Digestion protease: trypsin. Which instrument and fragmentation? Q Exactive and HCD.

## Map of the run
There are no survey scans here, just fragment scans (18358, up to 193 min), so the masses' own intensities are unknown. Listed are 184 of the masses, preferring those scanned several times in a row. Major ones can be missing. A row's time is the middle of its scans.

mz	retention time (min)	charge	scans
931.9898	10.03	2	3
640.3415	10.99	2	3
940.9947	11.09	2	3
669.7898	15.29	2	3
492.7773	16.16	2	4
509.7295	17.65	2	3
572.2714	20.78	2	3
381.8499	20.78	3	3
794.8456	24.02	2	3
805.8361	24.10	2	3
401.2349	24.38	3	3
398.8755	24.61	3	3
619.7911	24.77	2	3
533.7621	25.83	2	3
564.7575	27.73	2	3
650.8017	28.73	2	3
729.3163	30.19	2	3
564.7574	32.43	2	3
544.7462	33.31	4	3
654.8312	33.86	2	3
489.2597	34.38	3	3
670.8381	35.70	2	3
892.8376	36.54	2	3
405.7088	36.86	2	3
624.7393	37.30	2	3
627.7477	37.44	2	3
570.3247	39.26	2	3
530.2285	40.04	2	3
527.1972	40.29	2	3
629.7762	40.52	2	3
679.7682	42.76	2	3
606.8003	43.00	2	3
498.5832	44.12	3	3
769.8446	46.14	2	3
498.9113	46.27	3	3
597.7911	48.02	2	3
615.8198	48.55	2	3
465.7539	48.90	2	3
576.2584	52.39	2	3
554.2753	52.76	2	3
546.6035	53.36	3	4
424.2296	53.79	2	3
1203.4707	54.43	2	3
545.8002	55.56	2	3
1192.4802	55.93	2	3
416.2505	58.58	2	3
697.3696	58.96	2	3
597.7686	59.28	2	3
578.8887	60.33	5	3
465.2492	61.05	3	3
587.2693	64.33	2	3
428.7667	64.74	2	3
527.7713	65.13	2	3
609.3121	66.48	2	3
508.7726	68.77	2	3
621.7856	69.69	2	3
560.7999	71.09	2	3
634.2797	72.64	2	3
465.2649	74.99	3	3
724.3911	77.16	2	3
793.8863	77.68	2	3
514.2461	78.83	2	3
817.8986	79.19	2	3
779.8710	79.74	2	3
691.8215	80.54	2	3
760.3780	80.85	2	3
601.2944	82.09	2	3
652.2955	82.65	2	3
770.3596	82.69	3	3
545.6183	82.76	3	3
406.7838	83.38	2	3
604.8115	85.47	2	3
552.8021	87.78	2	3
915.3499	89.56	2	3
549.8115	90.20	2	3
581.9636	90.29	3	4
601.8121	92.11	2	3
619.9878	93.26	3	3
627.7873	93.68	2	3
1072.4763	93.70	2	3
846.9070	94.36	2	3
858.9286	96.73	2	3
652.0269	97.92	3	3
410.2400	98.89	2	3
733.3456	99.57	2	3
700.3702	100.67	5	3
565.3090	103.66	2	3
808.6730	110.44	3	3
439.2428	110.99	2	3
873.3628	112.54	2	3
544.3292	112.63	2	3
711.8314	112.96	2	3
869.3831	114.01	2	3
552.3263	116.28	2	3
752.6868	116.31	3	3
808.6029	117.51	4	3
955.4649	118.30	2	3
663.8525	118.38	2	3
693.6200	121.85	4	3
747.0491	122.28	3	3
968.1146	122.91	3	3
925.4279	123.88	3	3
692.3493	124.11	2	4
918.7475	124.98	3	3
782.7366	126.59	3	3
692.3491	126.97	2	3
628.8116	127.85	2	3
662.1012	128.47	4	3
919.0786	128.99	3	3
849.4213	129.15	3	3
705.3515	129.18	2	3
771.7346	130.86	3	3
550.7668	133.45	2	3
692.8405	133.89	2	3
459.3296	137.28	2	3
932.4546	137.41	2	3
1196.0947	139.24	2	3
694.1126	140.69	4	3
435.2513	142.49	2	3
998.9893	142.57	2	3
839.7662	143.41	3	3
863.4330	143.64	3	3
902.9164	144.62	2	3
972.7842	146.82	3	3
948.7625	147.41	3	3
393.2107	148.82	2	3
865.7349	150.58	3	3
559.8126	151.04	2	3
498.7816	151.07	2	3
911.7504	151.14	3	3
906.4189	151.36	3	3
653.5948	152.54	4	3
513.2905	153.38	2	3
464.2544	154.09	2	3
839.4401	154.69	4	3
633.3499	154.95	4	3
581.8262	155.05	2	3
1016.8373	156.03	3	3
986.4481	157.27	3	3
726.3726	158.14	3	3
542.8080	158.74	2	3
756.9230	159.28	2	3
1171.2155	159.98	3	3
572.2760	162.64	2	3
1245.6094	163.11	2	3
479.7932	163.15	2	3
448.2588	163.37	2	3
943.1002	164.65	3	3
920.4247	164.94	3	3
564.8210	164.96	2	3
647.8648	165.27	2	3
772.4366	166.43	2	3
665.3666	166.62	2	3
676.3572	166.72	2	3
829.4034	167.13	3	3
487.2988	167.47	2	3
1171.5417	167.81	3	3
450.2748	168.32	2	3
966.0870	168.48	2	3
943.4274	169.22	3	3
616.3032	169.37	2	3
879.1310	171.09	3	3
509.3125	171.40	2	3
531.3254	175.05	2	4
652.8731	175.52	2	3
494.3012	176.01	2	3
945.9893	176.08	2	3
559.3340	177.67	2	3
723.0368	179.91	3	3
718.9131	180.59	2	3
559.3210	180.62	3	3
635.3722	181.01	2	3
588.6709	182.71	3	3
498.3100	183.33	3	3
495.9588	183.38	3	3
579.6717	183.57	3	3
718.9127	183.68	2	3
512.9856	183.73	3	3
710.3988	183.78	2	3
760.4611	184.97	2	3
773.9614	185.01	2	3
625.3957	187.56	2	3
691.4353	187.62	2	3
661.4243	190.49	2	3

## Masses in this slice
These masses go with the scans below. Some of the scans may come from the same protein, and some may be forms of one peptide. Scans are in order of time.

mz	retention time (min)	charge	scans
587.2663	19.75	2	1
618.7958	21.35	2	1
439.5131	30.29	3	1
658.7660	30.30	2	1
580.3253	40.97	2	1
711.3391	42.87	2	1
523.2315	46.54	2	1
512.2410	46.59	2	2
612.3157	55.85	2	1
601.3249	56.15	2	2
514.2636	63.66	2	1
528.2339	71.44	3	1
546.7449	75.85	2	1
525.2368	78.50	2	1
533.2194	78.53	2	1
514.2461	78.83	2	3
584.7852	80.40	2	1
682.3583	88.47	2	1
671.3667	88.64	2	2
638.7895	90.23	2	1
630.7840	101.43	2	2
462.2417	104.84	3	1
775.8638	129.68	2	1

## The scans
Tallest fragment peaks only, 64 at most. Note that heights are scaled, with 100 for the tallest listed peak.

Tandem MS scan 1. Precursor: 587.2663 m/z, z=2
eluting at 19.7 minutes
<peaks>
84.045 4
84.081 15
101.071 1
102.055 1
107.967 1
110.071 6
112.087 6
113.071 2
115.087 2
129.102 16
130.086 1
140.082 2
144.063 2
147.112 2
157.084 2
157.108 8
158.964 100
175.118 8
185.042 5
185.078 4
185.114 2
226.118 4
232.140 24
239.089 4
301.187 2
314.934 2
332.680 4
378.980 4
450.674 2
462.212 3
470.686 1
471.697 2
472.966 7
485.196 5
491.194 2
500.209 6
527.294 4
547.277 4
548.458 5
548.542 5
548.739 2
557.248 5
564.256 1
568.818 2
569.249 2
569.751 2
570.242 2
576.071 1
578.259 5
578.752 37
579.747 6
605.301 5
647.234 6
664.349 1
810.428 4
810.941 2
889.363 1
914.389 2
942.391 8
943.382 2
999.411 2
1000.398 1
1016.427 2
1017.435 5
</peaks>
Annotated peaks:
y_1: 175.118
y_2: 232.140
y_5: 647.234
y_7: 889.363
y_8: 1017.435
b_4: 527.294
b_5: 664.349
b_5^2: 332.680
b_7: 942.391
b_7^2: 471.697
b_8: 999.411
b_8^2: 500.209
y_1-18: 157.108
y_8-17: 1000.398
a_7: 914.389
parent-18^2: 578.259
parent-17^2: 578.752
imm. E-18: 84.045
imm. Q: 101.071
imm. E: 102.055
imm. H: 110.071
imm. R-17: 112.087
Putative peptide: RQIEHC[+45.9877]EGR
Posterior probability: 0.90
Also possible: -

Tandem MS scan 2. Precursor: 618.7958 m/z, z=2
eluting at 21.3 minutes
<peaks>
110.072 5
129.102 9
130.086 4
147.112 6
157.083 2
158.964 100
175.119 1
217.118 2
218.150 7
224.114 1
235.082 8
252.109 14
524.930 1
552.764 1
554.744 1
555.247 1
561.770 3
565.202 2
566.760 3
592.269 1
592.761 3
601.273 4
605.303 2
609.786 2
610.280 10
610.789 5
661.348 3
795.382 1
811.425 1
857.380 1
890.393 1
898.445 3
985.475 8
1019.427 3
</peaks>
Annotated peaks:
y_1: 147.112
y_2: 218.150
y_8: 898.445
y_9: 985.475
y_10^2: 561.770
b_2: 252.109
b_8: 890.393
b_9: 1019.427
y_1-18: 129.102
y_1-17: 130.086
y_10-18^2: 552.764
b_2-17: 235.082
a_2: 224.114
parent-18^2: 609.786
parent-17^2: 610.280
imm. H: 110.072
Putative peptide: NHSTVTVEEAK plus a sodium ion in place of a proton (+21.982 Da), site not determined
Posterior probability: 0.90
Also possible: -

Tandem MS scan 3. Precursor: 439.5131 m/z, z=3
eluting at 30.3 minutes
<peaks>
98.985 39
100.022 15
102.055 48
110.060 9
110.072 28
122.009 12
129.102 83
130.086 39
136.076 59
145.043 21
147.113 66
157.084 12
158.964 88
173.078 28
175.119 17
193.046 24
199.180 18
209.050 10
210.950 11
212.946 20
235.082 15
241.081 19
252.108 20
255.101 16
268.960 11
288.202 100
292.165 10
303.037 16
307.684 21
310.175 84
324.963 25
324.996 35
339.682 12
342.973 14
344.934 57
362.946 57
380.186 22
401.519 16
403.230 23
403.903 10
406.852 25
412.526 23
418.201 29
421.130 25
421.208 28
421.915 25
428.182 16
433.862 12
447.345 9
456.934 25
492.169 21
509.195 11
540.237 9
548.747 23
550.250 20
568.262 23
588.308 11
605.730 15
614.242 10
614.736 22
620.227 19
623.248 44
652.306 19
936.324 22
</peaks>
Annotated peaks:
y_1: 147.113
y_2: 310.175
y_4: 568.262
y_8^2: 548.747
y_9^2: 623.248
b_4: 492.169
b_5: 620.227
y_1-18: 129.102
y_1-17: 130.086
y_2-18: 292.165
y_3-18: 421.208
y_4-18: 550.250
y_8-17^2: 540.237
y_9-18^2: 614.242
y_9-17^2: 614.736
a_2: 193.046
internal-C[+45.9877]RD: 421.130
imm. E: 102.055
imm. Y: 136.076
Putative peptide: AC[+45.9877]RDQEEEYK
Posterior probability: 0.90
Also possible: -

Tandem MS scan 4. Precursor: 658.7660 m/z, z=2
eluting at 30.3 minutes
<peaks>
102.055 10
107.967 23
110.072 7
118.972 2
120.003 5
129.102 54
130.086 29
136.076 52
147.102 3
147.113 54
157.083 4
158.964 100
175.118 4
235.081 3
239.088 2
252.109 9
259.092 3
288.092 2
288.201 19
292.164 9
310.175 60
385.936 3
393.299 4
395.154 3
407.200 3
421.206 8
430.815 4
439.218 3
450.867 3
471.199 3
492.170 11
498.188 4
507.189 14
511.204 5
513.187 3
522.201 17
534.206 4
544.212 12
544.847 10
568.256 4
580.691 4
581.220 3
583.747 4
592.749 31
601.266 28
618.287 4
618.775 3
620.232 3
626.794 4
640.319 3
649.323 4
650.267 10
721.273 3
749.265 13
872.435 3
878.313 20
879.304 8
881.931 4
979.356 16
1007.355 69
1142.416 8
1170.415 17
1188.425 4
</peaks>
The same neutral mass as scan 3, at another charge and at about the same time. The peaks in common include scan 3's b_4, b_5, y_1, y_2 and y_4.
Annotated peaks:
y_1: 147.113
y_2: 310.175
y_3: 439.218
y_4: 568.256
b_4: 492.170
b_5: 620.232
b_6: 749.265
b_7: 878.313
b_8: 1007.355
b_9: 1170.415
y_1-18: 129.102
y_1-17: 130.086
y_2-18: 292.164
y_3-18: 421.206
a_6: 721.273
a_8: 979.356
a_9: 1142.416
internal-EE: 259.092
imm. E: 102.055
imm. Y: 136.076
Putative peptide: AC[+45.9877]RDQEEEYK
Posterior probability: 0.90
Also possible: -

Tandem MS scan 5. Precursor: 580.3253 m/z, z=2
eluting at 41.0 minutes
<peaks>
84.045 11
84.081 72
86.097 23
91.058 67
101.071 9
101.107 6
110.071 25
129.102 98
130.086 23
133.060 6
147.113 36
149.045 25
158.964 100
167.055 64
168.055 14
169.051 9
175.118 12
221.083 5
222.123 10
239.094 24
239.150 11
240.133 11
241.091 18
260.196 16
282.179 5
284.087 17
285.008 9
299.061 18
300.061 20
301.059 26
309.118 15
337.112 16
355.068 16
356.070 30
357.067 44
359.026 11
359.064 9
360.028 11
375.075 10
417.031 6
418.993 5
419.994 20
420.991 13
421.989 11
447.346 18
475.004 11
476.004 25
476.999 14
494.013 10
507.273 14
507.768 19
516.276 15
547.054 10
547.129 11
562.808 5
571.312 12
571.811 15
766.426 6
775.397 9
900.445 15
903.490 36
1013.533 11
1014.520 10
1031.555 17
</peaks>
Annotated peaks:
y_1: 147.113
y_2: 260.196
y_6: 766.426
y_7: 903.490
y_8: 1031.555
y_8^2: 516.276
b_7: 900.445
b_8: 1013.533
b_8^2: 507.273
y_1-18: 129.102
y_1-17: 130.086
y_8-17: 1014.520
y_8-17^2: 507.768
b_2-18: 239.150
b_2-17: 240.133
a_1: 101.107
parent-18^2: 571.312
parent-17^2: 571.811
imm. E-18: 84.045
imm. K-17: 84.081
imm. L/I: 86.097
imm. Q: 101.071
imm. H: 110.071
Putative peptide: KQHLEIELK + a sodium ion in place of a proton (+21.982 Da) (site open)
Posterior probability: 0.90
Also possible: -

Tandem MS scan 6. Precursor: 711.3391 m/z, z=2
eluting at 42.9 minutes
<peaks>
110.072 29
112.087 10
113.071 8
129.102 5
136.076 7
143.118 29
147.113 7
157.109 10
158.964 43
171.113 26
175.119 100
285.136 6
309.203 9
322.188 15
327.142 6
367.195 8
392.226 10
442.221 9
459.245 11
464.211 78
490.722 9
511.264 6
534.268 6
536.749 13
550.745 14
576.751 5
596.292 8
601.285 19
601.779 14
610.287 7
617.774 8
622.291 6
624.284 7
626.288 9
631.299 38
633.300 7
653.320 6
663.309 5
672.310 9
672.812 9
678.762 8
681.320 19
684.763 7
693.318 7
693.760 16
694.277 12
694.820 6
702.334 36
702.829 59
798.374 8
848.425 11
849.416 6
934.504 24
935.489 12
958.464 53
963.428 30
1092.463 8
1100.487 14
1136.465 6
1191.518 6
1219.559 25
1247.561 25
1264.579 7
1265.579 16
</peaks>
Annotated peaks:
y_1: 175.119
y_2: 322.188
y_3: 459.245
y_7: 958.464
y_9^2: 576.751
y_10^2: 626.288
b_2: 171.113
b_5: 464.211
b_7: 663.309
b_9: 963.428
b_10: 1100.487
b_10^2: 550.745
b_11: 1247.561
b_11^2: 624.284
y_1-18: 157.109
y_3-17: 442.221
y_10-17^2: 617.774
a_2: 143.118
a_11: 1219.559
parent-18^2: 702.334
parent-17^2: 702.829
internal-HF: 285.136
imm. H: 110.072
imm. R-17: 112.087
imm. Y: 136.076
Putative peptide: AVVGDAQYHHFR and a sodium ion in place of a proton (+21.982 Da), position not fixed by the fragments
Posterior probability: 0.90
Also possible: -

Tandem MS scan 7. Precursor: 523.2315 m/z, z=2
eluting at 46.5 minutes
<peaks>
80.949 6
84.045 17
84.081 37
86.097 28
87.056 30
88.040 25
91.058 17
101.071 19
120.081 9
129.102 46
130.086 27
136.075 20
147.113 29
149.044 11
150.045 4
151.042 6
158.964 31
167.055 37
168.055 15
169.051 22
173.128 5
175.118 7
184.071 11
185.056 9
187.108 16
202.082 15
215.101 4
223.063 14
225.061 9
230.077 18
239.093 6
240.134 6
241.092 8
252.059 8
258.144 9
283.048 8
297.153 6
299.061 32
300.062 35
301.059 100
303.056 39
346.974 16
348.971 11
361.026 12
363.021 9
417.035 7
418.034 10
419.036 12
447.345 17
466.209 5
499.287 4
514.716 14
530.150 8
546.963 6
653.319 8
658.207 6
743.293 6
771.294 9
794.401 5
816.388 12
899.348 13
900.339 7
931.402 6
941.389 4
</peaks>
Annotated peaks:
y_1: 147.113
y_5: 653.319
y_6: 816.388
y_7: 931.402
y_7^2: 466.209
b_2: 230.077
b_4: 530.150
b_5: 658.207
b_6: 771.294
b_7: 899.348
y_1-18: 129.102
y_1-17: 130.086
y_2-17: 258.144
y_4-17: 499.287
a_1: 87.056
a_2: 202.082
a_6: 743.293
parent-17^2: 514.716
imm. Q-17: 84.045
imm. K-17: 84.081
imm. L/I: 86.097
imm. D: 88.040
imm. Q: 101.071
imm. Y: 136.075
Putative peptide: NDYDQLQK with a sodium ion in place of a proton (+21.982 Da); the site is not settled
Posterior probability: 0.90
Also possible: -

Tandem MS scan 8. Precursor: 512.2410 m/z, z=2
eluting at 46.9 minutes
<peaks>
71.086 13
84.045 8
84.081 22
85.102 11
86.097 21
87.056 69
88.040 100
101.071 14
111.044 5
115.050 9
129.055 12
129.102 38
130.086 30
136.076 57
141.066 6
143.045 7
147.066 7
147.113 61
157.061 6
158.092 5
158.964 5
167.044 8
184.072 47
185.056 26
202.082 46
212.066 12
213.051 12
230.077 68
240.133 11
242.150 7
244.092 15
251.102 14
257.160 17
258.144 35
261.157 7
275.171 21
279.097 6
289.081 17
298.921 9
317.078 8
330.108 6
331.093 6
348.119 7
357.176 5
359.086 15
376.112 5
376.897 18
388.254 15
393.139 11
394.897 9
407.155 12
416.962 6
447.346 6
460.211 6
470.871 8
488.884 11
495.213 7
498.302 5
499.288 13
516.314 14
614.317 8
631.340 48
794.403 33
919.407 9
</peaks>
Relative to scan 7, the neutral mass is about 21.98 Da lighter. The peaks in common include scan 7's b_2 and y_1. Moved by the same mass: that scan's y_5 to 631.340, y_6 to 794.403.
Annotated peaks:
y_1: 147.113
y_2: 275.171
y_3: 388.254
y_4: 516.314
y_5: 631.340
y_6: 794.403
b_2: 230.077
b_3: 393.139
y_1-18: 129.102
y_1-17: 130.086
y_2-18: 257.160
y_2-17: 258.144
y_4-18: 498.302
y_4-17: 499.288
y_5-17: 614.317
b_2-18: 212.066
b_2-17: 213.051
b_3-17: 376.112
a_1: 87.056
a_2: 202.082
internal-QL: 242.150
internal-DQ: 244.092
internal-DY-28: 251.102
internal-DY: 279.097
internal-DQL: 357.176
internal-YDQ: 407.155
imm. Q-17: 84.045
imm. K-17: 84.081
imm. L/I: 86.097
imm. D: 88.040
imm. Q: 101.071
imm. Y: 136.076
Putative peptide: NDYDQLQK
Posterior probability: 0.99
Also possible: -

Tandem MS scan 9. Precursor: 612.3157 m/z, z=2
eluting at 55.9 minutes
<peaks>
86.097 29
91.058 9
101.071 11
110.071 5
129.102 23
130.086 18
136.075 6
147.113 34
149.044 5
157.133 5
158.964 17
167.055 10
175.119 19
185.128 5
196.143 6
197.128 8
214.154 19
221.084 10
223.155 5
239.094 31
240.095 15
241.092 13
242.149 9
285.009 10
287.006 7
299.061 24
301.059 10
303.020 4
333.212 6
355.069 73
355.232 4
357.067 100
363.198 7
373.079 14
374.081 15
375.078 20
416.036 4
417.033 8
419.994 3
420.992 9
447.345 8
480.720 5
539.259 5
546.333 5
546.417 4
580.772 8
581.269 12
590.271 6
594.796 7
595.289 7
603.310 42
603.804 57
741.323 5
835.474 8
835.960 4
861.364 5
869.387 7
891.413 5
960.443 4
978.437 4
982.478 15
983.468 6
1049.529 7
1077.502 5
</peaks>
Annotated peaks:
y_1: 147.113
y_3: 333.212
y_7: 869.387
y_8: 982.478
b_2: 242.149
b_3: 355.232
b_7: 891.413
b_8: 978.437
b_9: 1077.502
y_1-18: 129.102
y_1-17: 130.086
b_8-18: 960.443
a_1: 101.071
a_2: 214.154
parent-18^2: 603.310
parent-17^2: 603.804
imm. L/I: 86.097
Putative peptide: QLLQEQESVK and a sodium ion in place of a proton (+21.982 Da), position not fixed by the fragments
Posterior probability: 0.90
Also possible: -

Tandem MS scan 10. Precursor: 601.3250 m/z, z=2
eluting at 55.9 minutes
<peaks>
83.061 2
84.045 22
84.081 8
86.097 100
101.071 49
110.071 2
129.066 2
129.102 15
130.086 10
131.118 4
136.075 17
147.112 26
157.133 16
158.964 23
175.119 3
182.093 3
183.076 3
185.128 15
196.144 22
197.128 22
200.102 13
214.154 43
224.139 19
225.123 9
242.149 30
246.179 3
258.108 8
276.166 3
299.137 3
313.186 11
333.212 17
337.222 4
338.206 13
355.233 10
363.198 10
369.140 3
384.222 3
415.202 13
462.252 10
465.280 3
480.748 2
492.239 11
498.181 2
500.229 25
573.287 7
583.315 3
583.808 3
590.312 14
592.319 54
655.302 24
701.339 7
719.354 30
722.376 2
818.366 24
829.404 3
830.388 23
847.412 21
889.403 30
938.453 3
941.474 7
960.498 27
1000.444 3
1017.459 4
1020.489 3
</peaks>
Compared with scan 9, this peptide measures about 21.98 Da lighter. The peaks in common include scan 9's b_2, b_3, y_1 and y_3. Moved by the same mass: scan 9's y_7 to 847.412, y_8 to 960.498.
Annotated peaks:
y_1: 147.112
y_2: 246.179
y_3: 333.212
y_4: 462.252
y_5: 590.312
y_6: 719.354
y_7: 847.412
y_8: 960.498
y_8^2: 480.748
b_2: 242.149
b_3: 355.233
y_1-18: 129.102
y_1-17: 130.086
y_5-17: 573.287
y_6-18: 701.339
y_7-18: 829.404
y_7-17: 830.388
y_7-18^2: 415.202
b_2-18: 224.139
b_2-17: 225.123
b_3-18: 337.222
b_3-17: 338.206
b_4-18: 465.280
b_6-18: 722.376
b_8-18: 938.453
a_1: 101.071
a_2: 214.154
parent-18^2: 592.319
internal-QE: 258.108
imm. E-18: 84.045
imm. K-17: 84.081
imm. L/I: 86.097
Putative peptide: QLLQEQESVK
Posterior probability: 0.99
Also possible: -
Further peaks fit a co-eluting peptide: LAQAYYESTR (2+, m/z 601.30): y_1 175.119, b_2 185.128, y_2 276.166, b_3 313.186, y_3 363.198, b_4 384.222, y_4 492.239, y_5 655.302, y_6 818.366, y_7 889.403, y_8 1017.459

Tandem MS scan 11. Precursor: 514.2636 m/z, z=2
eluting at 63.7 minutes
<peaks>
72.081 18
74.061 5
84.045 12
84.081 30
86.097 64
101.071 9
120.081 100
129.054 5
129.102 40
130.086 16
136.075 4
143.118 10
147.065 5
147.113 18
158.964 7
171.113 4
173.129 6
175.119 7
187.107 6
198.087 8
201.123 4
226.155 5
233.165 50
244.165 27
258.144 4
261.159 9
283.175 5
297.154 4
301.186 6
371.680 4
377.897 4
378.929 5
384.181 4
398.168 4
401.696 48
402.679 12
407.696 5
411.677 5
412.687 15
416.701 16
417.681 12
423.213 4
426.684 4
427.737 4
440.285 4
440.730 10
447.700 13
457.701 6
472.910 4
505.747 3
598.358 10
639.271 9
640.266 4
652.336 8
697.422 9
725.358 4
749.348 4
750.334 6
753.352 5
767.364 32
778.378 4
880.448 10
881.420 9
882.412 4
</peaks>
Annotated peaks:
y_1: 147.113
y_6: 767.364
y_6^2: 384.181
y_7: 880.448
y_7^2: 440.730
b_2: 261.159
b_3: 398.168
b_5: 640.266
b_6: 753.352
b_7: 881.420
y_1-18: 129.102
y_1-17: 130.086
y_2-17: 258.144
y_6-18: 749.348
y_6-17: 750.334
a_2: 233.165
a_6: 725.358
parent-17^2: 505.747
imm. Q-17: 84.045
imm. K-17: 84.081
imm. L/I: 86.097
imm. Q: 101.071
imm. F: 120.081
Putative peptide: FLDQNLQK with a sodium ion in place of a proton (+21.982 Da); the site is not settled
Posterior probability: 0.90
Also possible: -

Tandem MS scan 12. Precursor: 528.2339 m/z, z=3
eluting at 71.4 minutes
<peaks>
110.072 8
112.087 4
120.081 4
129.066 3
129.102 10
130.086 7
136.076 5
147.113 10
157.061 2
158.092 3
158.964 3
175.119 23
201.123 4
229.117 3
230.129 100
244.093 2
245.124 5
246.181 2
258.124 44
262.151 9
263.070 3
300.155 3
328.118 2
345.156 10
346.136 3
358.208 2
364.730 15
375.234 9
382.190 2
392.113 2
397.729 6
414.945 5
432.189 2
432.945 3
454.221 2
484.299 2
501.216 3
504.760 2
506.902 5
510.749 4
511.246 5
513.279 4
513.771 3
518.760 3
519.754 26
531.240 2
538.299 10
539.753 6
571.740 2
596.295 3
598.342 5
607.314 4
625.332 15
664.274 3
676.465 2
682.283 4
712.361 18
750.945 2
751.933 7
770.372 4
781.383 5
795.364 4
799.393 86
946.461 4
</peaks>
Annotated peaks:
y_1: 147.113
y_2: 246.181
y_5: 607.314
y_6: 770.372
y_7^2: 454.221
y_8^2: 511.246
y_9^2: 539.753
y_10^2: 596.295
b_2: 263.070
b_3: 392.113
y_1-18: 129.102
y_1-17: 130.086
y_4-17^2: 245.124
y_9-17^2: 531.240
parent-64^3: 506.902
imm. H: 110.072
imm. Y: 136.076
Putative peptide: M[+15.9949]DEIGNHYTEMVK
Posterior probability: 0.90
Also possible: -

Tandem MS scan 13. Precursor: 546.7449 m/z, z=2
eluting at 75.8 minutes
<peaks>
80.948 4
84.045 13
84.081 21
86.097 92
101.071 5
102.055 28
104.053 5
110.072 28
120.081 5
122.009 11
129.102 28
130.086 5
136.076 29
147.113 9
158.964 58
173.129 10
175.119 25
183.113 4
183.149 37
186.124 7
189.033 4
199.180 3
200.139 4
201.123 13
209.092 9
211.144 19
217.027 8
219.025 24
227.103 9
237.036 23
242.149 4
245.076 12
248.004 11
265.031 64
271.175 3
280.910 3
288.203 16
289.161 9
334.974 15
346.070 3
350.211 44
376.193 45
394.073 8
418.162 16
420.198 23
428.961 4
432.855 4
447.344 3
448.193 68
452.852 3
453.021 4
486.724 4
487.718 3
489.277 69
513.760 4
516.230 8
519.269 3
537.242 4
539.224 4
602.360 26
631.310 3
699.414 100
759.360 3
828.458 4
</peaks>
Annotated peaks:
y_1: 175.119
y_2: 289.161
y_3: 376.193
y_4: 489.277
y_5: 602.360
y_6: 699.414
y_6^2: 350.211
y_7: 828.458
b_2: 265.031
b_3: 394.073
a_1: 122.009
a_2: 237.036
internal-LS-28: 173.129
internal-LS-18: 183.113
internal-PI-28: 183.149
internal-LS: 201.123
internal-EP-18: 209.092
internal-PI: 211.144
internal-EP: 227.103
internal-DE: 245.076
imm. E-18: 84.045
imm. L/I: 86.097
imm. E: 102.055
Putative peptide: C[+45.9877]DEPILSNR
Posterior probability: 0.90
Also possible: -

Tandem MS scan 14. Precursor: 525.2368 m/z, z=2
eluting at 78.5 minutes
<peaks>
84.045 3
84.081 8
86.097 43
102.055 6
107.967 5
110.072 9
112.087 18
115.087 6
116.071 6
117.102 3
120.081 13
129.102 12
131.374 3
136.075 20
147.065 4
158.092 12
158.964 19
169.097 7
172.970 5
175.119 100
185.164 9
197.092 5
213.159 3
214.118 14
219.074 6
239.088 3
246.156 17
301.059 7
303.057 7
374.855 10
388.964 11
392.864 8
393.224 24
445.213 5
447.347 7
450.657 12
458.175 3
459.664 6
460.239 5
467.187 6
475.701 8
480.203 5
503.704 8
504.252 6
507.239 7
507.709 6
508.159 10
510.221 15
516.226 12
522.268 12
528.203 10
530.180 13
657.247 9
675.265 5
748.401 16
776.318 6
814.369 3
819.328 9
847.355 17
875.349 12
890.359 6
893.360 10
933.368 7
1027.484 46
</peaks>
Annotated peaks:
y_1: 175.119
y_2: 246.156
y_3: 393.224
y_4: 522.268
y_7^2: 475.701
b_2: 214.118
b_4: 528.203
b_5: 657.247
b_7: 875.349
y_1-17: 158.092
y_4-18: 504.252
y_6-17: 819.328
y_7-17: 933.368
y_7-17^2: 467.187
b_2-17: 197.092
a_7: 847.355
parent-18^2: 516.226
imm. E-18: 84.045
imm. E: 102.055
imm. R-17: 112.087
imm. F: 120.081
imm. Y: 136.075
Putative peptide: VNYEEFAR, carrying a sodium ion in place of a proton (+21.982 Da) at an undetermined site
Posterior probability: 0.90
Also possible: -

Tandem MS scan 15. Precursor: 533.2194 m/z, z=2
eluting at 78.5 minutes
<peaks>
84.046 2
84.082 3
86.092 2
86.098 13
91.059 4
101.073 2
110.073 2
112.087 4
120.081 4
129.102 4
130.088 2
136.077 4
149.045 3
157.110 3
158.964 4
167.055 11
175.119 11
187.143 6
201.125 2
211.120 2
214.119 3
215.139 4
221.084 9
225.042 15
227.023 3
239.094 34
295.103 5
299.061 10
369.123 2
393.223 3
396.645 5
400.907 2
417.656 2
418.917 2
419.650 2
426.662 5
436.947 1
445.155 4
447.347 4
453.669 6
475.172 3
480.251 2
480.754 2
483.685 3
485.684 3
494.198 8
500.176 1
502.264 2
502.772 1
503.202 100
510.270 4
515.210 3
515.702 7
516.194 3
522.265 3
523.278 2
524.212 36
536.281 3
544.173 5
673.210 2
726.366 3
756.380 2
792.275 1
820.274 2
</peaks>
Relative to scan 14, the neutral mass is about 15.97 Da heavier. Shared peaks include scan 14's b_2, y_1, y_3 and y_4. Shifted by that mass, divided by the ion's charge: scan 14's b_4 to 544.173, b_5 to 673.210, y_7^2 to 483.685.
Annotated peaks:
y_1: 175.119
y_3: 393.223
y_4: 522.265
y_6^2: 426.662
y_7^2: 483.685
b_2: 214.119
b_4: 544.173
b_5: 673.210
b_6: 820.274
y_1-18: 157.110
y_6-18^2: 417.656
y_7-17^2: 475.172
parent-18^2: 524.212
imm. R-17: 112.087
imm. F: 120.081
imm. Y: 136.077
Putative peptide: VNYEEFAR and a calcium ion in place of two protons (+37.947 Da), position not fixed by the fragments
Posterior probability: 0.55
Also possible: anything else (prob. 0.45)

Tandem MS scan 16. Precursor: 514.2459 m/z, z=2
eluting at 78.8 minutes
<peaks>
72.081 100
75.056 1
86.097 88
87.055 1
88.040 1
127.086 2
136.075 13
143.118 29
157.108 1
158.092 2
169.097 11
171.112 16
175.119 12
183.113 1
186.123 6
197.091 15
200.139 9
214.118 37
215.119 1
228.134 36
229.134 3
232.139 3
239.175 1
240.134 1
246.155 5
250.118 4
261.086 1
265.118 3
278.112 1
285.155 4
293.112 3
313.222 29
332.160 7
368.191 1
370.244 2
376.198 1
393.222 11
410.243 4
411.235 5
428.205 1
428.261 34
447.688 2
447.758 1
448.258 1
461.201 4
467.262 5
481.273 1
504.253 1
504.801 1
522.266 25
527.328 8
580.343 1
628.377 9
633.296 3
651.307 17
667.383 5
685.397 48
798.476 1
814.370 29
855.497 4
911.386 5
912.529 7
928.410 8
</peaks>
Against scan 14, the neutral mass is about 21.98 Da lighter. The peaks in common include that scan's b_2, y_1, y_2, y_3 and y_4.
Annotated peaks:
y_1: 175.119
y_2: 246.155
y_3: 393.222
y_4: 522.266
y_5: 651.307
y_6: 814.370
y_7: 928.410
b_2: 214.118
y_1-18: 157.108
y_1-17: 158.092
y_3-17: 376.198
y_4-18: 504.253
y_5-18: 633.296
y_7-17: 911.386
b_2-17: 197.091
a_2: 186.123
internal-NY-28: 250.118
internal-YE-28: 265.118
internal-NY: 278.112
internal-YE: 293.112
imm. V: 72.081
imm. N: 87.055
imm. Y: 136.075
Putative peptide: VNYEEFAR
Posterior probability: 0.99
Also possible: -

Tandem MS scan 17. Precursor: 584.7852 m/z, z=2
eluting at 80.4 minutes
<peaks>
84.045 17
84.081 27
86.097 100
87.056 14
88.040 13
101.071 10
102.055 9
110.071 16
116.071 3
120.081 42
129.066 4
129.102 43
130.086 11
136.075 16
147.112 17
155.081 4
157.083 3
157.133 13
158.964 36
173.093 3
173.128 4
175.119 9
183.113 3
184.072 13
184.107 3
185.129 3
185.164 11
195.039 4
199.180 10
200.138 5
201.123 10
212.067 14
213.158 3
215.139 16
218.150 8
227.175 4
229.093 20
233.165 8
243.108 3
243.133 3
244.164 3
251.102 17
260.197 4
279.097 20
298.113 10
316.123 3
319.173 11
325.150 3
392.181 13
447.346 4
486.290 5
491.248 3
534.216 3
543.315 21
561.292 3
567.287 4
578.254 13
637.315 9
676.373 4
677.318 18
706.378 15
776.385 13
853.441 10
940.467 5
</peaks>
Annotated peaks:
y_1: 147.112
y_2: 260.197
y_4: 486.290
y_5: 543.315
y_6: 706.378
y_7: 853.441
y_8: 940.467
b_2: 229.093
b_3: 316.123
y_1-18: 129.102
y_1-17: 130.086
b_2-17: 212.067
b_3-18: 298.113
a_1: 87.056
imm. E-18: 84.045
imm. K-17: 84.081
imm. L/I: 86.097
imm. E: 102.055
imm. F: 120.081
imm. Y: 136.075
Putative peptide: NNSFYGPELK
Posterior probability: 0.99
Also possible: -

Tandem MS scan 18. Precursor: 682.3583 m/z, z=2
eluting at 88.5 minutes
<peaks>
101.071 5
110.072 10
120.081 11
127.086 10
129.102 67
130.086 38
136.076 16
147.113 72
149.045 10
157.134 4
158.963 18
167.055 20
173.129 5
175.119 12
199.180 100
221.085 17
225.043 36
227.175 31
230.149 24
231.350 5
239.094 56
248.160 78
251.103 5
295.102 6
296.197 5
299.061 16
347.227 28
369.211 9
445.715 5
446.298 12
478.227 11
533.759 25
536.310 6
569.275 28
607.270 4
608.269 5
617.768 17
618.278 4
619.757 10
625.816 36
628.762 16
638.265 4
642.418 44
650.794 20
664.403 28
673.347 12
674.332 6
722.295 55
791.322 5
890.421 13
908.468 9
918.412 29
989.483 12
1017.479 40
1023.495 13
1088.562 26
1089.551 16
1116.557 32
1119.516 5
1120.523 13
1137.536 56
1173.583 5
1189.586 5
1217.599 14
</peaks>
Annotated peaks:
y_1: 147.113
y_2: 248.160
y_3: 347.227
y_4: 446.298
y_6: 642.418
y_9: 1023.495
y_10: 1137.536
y_10^2: 569.275
y_11^2: 625.816
b_2: 227.175
b_4: 478.227
b_5: 607.270
b_6: 722.295
b_8: 918.412
b_9: 1017.479
b_10: 1116.557
b_11: 1217.599
y_1-18: 129.102
y_1-17: 130.086
y_2-18: 230.149
y_10-18: 1119.516
y_10-17: 1120.523
a_2: 199.180
a_8: 890.421
a_9: 989.483
a_10: 1088.562
parent-18^2: 673.347
internal-PVV: 296.197
Putative peptide: LLNDEDPVVVTK and a sodium ion in place of a proton (+21.982 Da), position not fixed by the fragments
Posterior probability: 0.90
Also possible: -

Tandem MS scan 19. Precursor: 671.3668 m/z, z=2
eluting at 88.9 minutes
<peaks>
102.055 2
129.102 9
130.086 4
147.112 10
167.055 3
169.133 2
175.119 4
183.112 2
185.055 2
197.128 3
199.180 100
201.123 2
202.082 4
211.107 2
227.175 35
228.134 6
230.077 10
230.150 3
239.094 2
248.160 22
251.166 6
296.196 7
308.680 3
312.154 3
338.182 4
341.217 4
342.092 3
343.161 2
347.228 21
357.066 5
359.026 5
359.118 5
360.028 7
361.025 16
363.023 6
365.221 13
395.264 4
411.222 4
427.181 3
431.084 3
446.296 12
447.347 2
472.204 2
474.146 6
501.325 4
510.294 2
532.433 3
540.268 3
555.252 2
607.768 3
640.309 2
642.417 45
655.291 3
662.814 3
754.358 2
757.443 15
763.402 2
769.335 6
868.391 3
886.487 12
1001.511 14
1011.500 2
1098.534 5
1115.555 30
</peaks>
Against scan 18, this peptide measures about 21.98 Da lighter. The peaks in common include that scan's b_2, y_1, y_2, y_3, y_4 and y_6. Moved by the same mass: scan 18's y_9 to 1001.511, y_10 to 1115.555.
Annotated peaks:
y_1: 147.112
y_2: 248.160
y_3: 347.228
y_4: 446.296
y_6: 642.417
y_7: 757.443
y_8: 886.487
y_9: 1001.511
y_10: 1115.555
b_2: 227.175
b_3: 341.217
y_1-18: 129.102
y_1-17: 130.086
y_2-18: 230.150
y_10-17: 1098.534
a_2: 199.180
internal-PV-28: 169.133
internal-VT-18: 183.112
internal-PV: 197.128
internal-VT: 201.123
internal-ND-28: 202.082
internal-LN: 228.134
internal-ND: 230.077
internal-PVV: 296.196
internal-DPV: 312.154
internal-LND: 343.161
internal-NDE: 359.118
internal-PVVV: 395.264
internal-DPVV: 411.222
internal-LNDE: 472.204
internal-NDED: 474.146
imm. E: 102.055
Putative peptide: LLNDEDPVVVTK
Posterior probability: 0.99
Also possible: -

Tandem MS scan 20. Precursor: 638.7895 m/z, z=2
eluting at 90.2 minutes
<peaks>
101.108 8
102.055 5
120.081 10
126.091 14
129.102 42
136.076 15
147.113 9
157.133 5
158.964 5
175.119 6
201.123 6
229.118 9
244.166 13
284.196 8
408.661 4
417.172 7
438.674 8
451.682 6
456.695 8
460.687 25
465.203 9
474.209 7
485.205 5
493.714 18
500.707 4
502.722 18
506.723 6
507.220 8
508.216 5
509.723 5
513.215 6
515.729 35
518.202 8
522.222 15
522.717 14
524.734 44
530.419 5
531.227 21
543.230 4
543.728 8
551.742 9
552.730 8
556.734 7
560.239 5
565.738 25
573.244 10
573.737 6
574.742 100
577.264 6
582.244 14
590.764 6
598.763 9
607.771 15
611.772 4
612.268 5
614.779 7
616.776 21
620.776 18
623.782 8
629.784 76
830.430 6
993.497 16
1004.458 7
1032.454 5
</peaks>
Annotated peaks: no ion series assigned
Putative peptide: no reliable match

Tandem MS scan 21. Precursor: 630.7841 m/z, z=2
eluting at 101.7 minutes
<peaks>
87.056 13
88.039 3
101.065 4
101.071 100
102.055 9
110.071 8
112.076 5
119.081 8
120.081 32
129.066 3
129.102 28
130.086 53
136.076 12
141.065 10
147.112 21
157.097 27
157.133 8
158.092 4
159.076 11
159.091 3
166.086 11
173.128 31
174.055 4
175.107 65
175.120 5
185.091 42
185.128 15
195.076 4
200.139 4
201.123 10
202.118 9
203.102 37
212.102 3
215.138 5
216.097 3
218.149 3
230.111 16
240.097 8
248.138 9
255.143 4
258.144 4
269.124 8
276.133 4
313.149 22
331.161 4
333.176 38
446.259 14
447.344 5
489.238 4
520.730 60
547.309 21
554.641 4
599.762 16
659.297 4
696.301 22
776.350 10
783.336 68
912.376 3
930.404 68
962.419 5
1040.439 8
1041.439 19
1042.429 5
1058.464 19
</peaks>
Annotated peaks:
y_1: 147.112
y_3: 333.176
y_4: 446.259
y_5: 547.309
y_6: 696.301
y_7: 783.336
y_8: 930.404
y_9: 1058.464
b_2: 203.102
b_3: 331.161
y_1-18: 129.102
y_1-17: 130.086
y_2-18: 258.144
y_9-17: 1041.439
y_9-18^2: 520.730
b_2-18: 185.091
b_3-18: 313.149
a_2: 175.107
internal-TQ-28: 202.118
internal-TQ-18: 212.102
internal-TL: 215.138
internal-TQ: 230.111
internal-QF-28: 248.138
internal-QF: 276.133
imm. Q: 101.071
imm. E: 102.055
imm. F: 120.081
Putative peptide: TTQFSC[+45.9877]TLGEK
Posterior probability: 0.90
Also possible: -

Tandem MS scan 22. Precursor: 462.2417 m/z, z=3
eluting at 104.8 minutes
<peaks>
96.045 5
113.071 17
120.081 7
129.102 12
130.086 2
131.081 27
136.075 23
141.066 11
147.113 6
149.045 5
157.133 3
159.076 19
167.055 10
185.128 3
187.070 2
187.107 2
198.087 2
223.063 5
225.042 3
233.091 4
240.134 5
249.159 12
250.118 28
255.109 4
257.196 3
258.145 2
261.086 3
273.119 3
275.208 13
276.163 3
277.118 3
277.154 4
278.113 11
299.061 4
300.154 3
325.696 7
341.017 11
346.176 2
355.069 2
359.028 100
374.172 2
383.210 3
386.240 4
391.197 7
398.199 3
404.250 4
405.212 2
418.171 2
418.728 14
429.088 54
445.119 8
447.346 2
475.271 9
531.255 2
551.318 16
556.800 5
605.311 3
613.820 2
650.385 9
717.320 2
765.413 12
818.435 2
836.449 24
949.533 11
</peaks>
Annotated peaks:
y_1: 147.113
y_2: 275.208
y_3: 404.250
y_4: 551.318
y_4^2: 276.163
y_5: 650.385
y_5^2: 325.696
y_6: 765.413
y_6^2: 383.210
y_7: 836.449
y_7^2: 418.728
y_8: 949.533
y_8^2: 475.271
y_9^2: 556.800
y_10^2: 613.820
b_2: 159.076
b_3: 273.119
y_1-18: 129.102
y_1-17: 130.086
y_2-18: 257.196
y_3-18: 386.240
y_7-18: 818.435
y_10-17^2: 605.311
b_2-18: 141.066
b_3-18: 255.109
b_4-18: 418.171
b_5-18: 531.255
b_7-18: 717.320
a_2: 131.081
internal-LA-28: 157.133
internal-LA: 185.128
internal-AD: 187.070
internal-EK-18: 240.134
internal-YL-28: 249.159
internal-NY-28: 250.118
internal-EK: 258.145
internal-FE: 277.118
internal-YL: 277.154
internal-NY: 278.113
internal-LAD: 300.154
internal-NYL: 391.197
internal-FEK: 405.212
imm. F: 120.081
imm. Y: 136.075
Putative peptide: GTNYLADVFEKK
Posterior probability: 0.99
Also possible: -

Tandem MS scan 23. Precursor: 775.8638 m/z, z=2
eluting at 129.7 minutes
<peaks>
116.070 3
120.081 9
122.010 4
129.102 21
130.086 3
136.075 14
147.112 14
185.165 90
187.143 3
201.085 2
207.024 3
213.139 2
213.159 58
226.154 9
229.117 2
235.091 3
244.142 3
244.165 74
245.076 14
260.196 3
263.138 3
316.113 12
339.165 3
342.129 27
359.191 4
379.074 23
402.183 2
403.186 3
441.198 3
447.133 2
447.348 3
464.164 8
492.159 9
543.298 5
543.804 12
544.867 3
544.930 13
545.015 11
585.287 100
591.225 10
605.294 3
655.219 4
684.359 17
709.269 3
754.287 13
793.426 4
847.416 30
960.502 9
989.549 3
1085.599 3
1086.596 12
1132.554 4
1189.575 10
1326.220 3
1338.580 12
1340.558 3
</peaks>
Annotated peaks:
y_1: 147.112
y_2: 244.165
y_3: 359.191
y_5: 585.287
y_6: 684.359
y_7: 847.416
y_8: 960.502
y_10: 1132.554
y_11: 1189.575
y_12: 1338.580
b_2: 213.159
b_6: 591.225
y_1-18: 129.102
y_1-17: 130.086
y_2-18: 226.154
a_2: 185.165
internal-C[+45.9877]G: 207.024
internal-DI: 229.117
internal-ED: 245.076
internal-YV: 263.138
internal-PED: 342.129
internal-C[+45.9877]GGD: 379.074
internal-VPED: 441.198
imm. Y: 136.075
Putative peptide: VLC[+45.9877]GGDIYVPEDPK
Posterior probability: 0.90
Also possible: -

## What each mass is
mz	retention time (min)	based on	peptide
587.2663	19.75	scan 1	RQIEHC[+45.9877]EGR
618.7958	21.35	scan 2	NHSTVTVEEAK and a sodium ion in place of a proton (+21.982 Da), position not fixed by the fragments
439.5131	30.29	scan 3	AC[+45.9877]RDQEEEYK
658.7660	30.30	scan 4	AC[+45.9877]RDQEEEYK
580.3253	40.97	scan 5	KQHLEIELK, carrying a sodium ion in place of a proton (+21.982 Da) at an undetermined site
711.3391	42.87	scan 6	AVVGDAQYHHFR with a sodium ion in place of a proton (+21.982 Da) (unlocalised)
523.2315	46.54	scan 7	NDYDQLQK with a sodium ion in place of a proton (+21.982 Da) (unlocalised)
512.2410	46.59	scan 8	NDYDQLQK
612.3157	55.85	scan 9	QLLQEQESVK, carrying a sodium ion in place of a proton (+21.982 Da) at an undetermined site
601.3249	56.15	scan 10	QLLQEQESVK
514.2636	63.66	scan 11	FLDQNLQK with a sodium ion in place of a proton (+21.982 Da) (unlocalised)
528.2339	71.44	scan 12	M[+15.9949]DEIGNHYTEMVK
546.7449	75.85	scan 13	C[+45.9877]DEPILSNR
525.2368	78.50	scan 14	VNYEEFAR plus a sodium ion in place of a proton (+21.982 Da), site not determined
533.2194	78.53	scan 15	VNYEEFAR with a calcium ion in place of two protons (+37.947 Da) (unlocalised) (uncertain)
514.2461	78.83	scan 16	VNYEEFAR
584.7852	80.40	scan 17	NNSFYGPELK
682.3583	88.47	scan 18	LLNDEDPVVVTK plus a sodium ion in place of a proton (+21.982 Da), site not determined
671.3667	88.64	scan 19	LLNDEDPVVVTK
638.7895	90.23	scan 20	unassigned
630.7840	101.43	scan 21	TTQFSC[+45.9877]TLGEK
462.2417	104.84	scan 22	GTNYLADVFEKK
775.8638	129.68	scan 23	VLC[+45.9877]GGDIYVPEDPK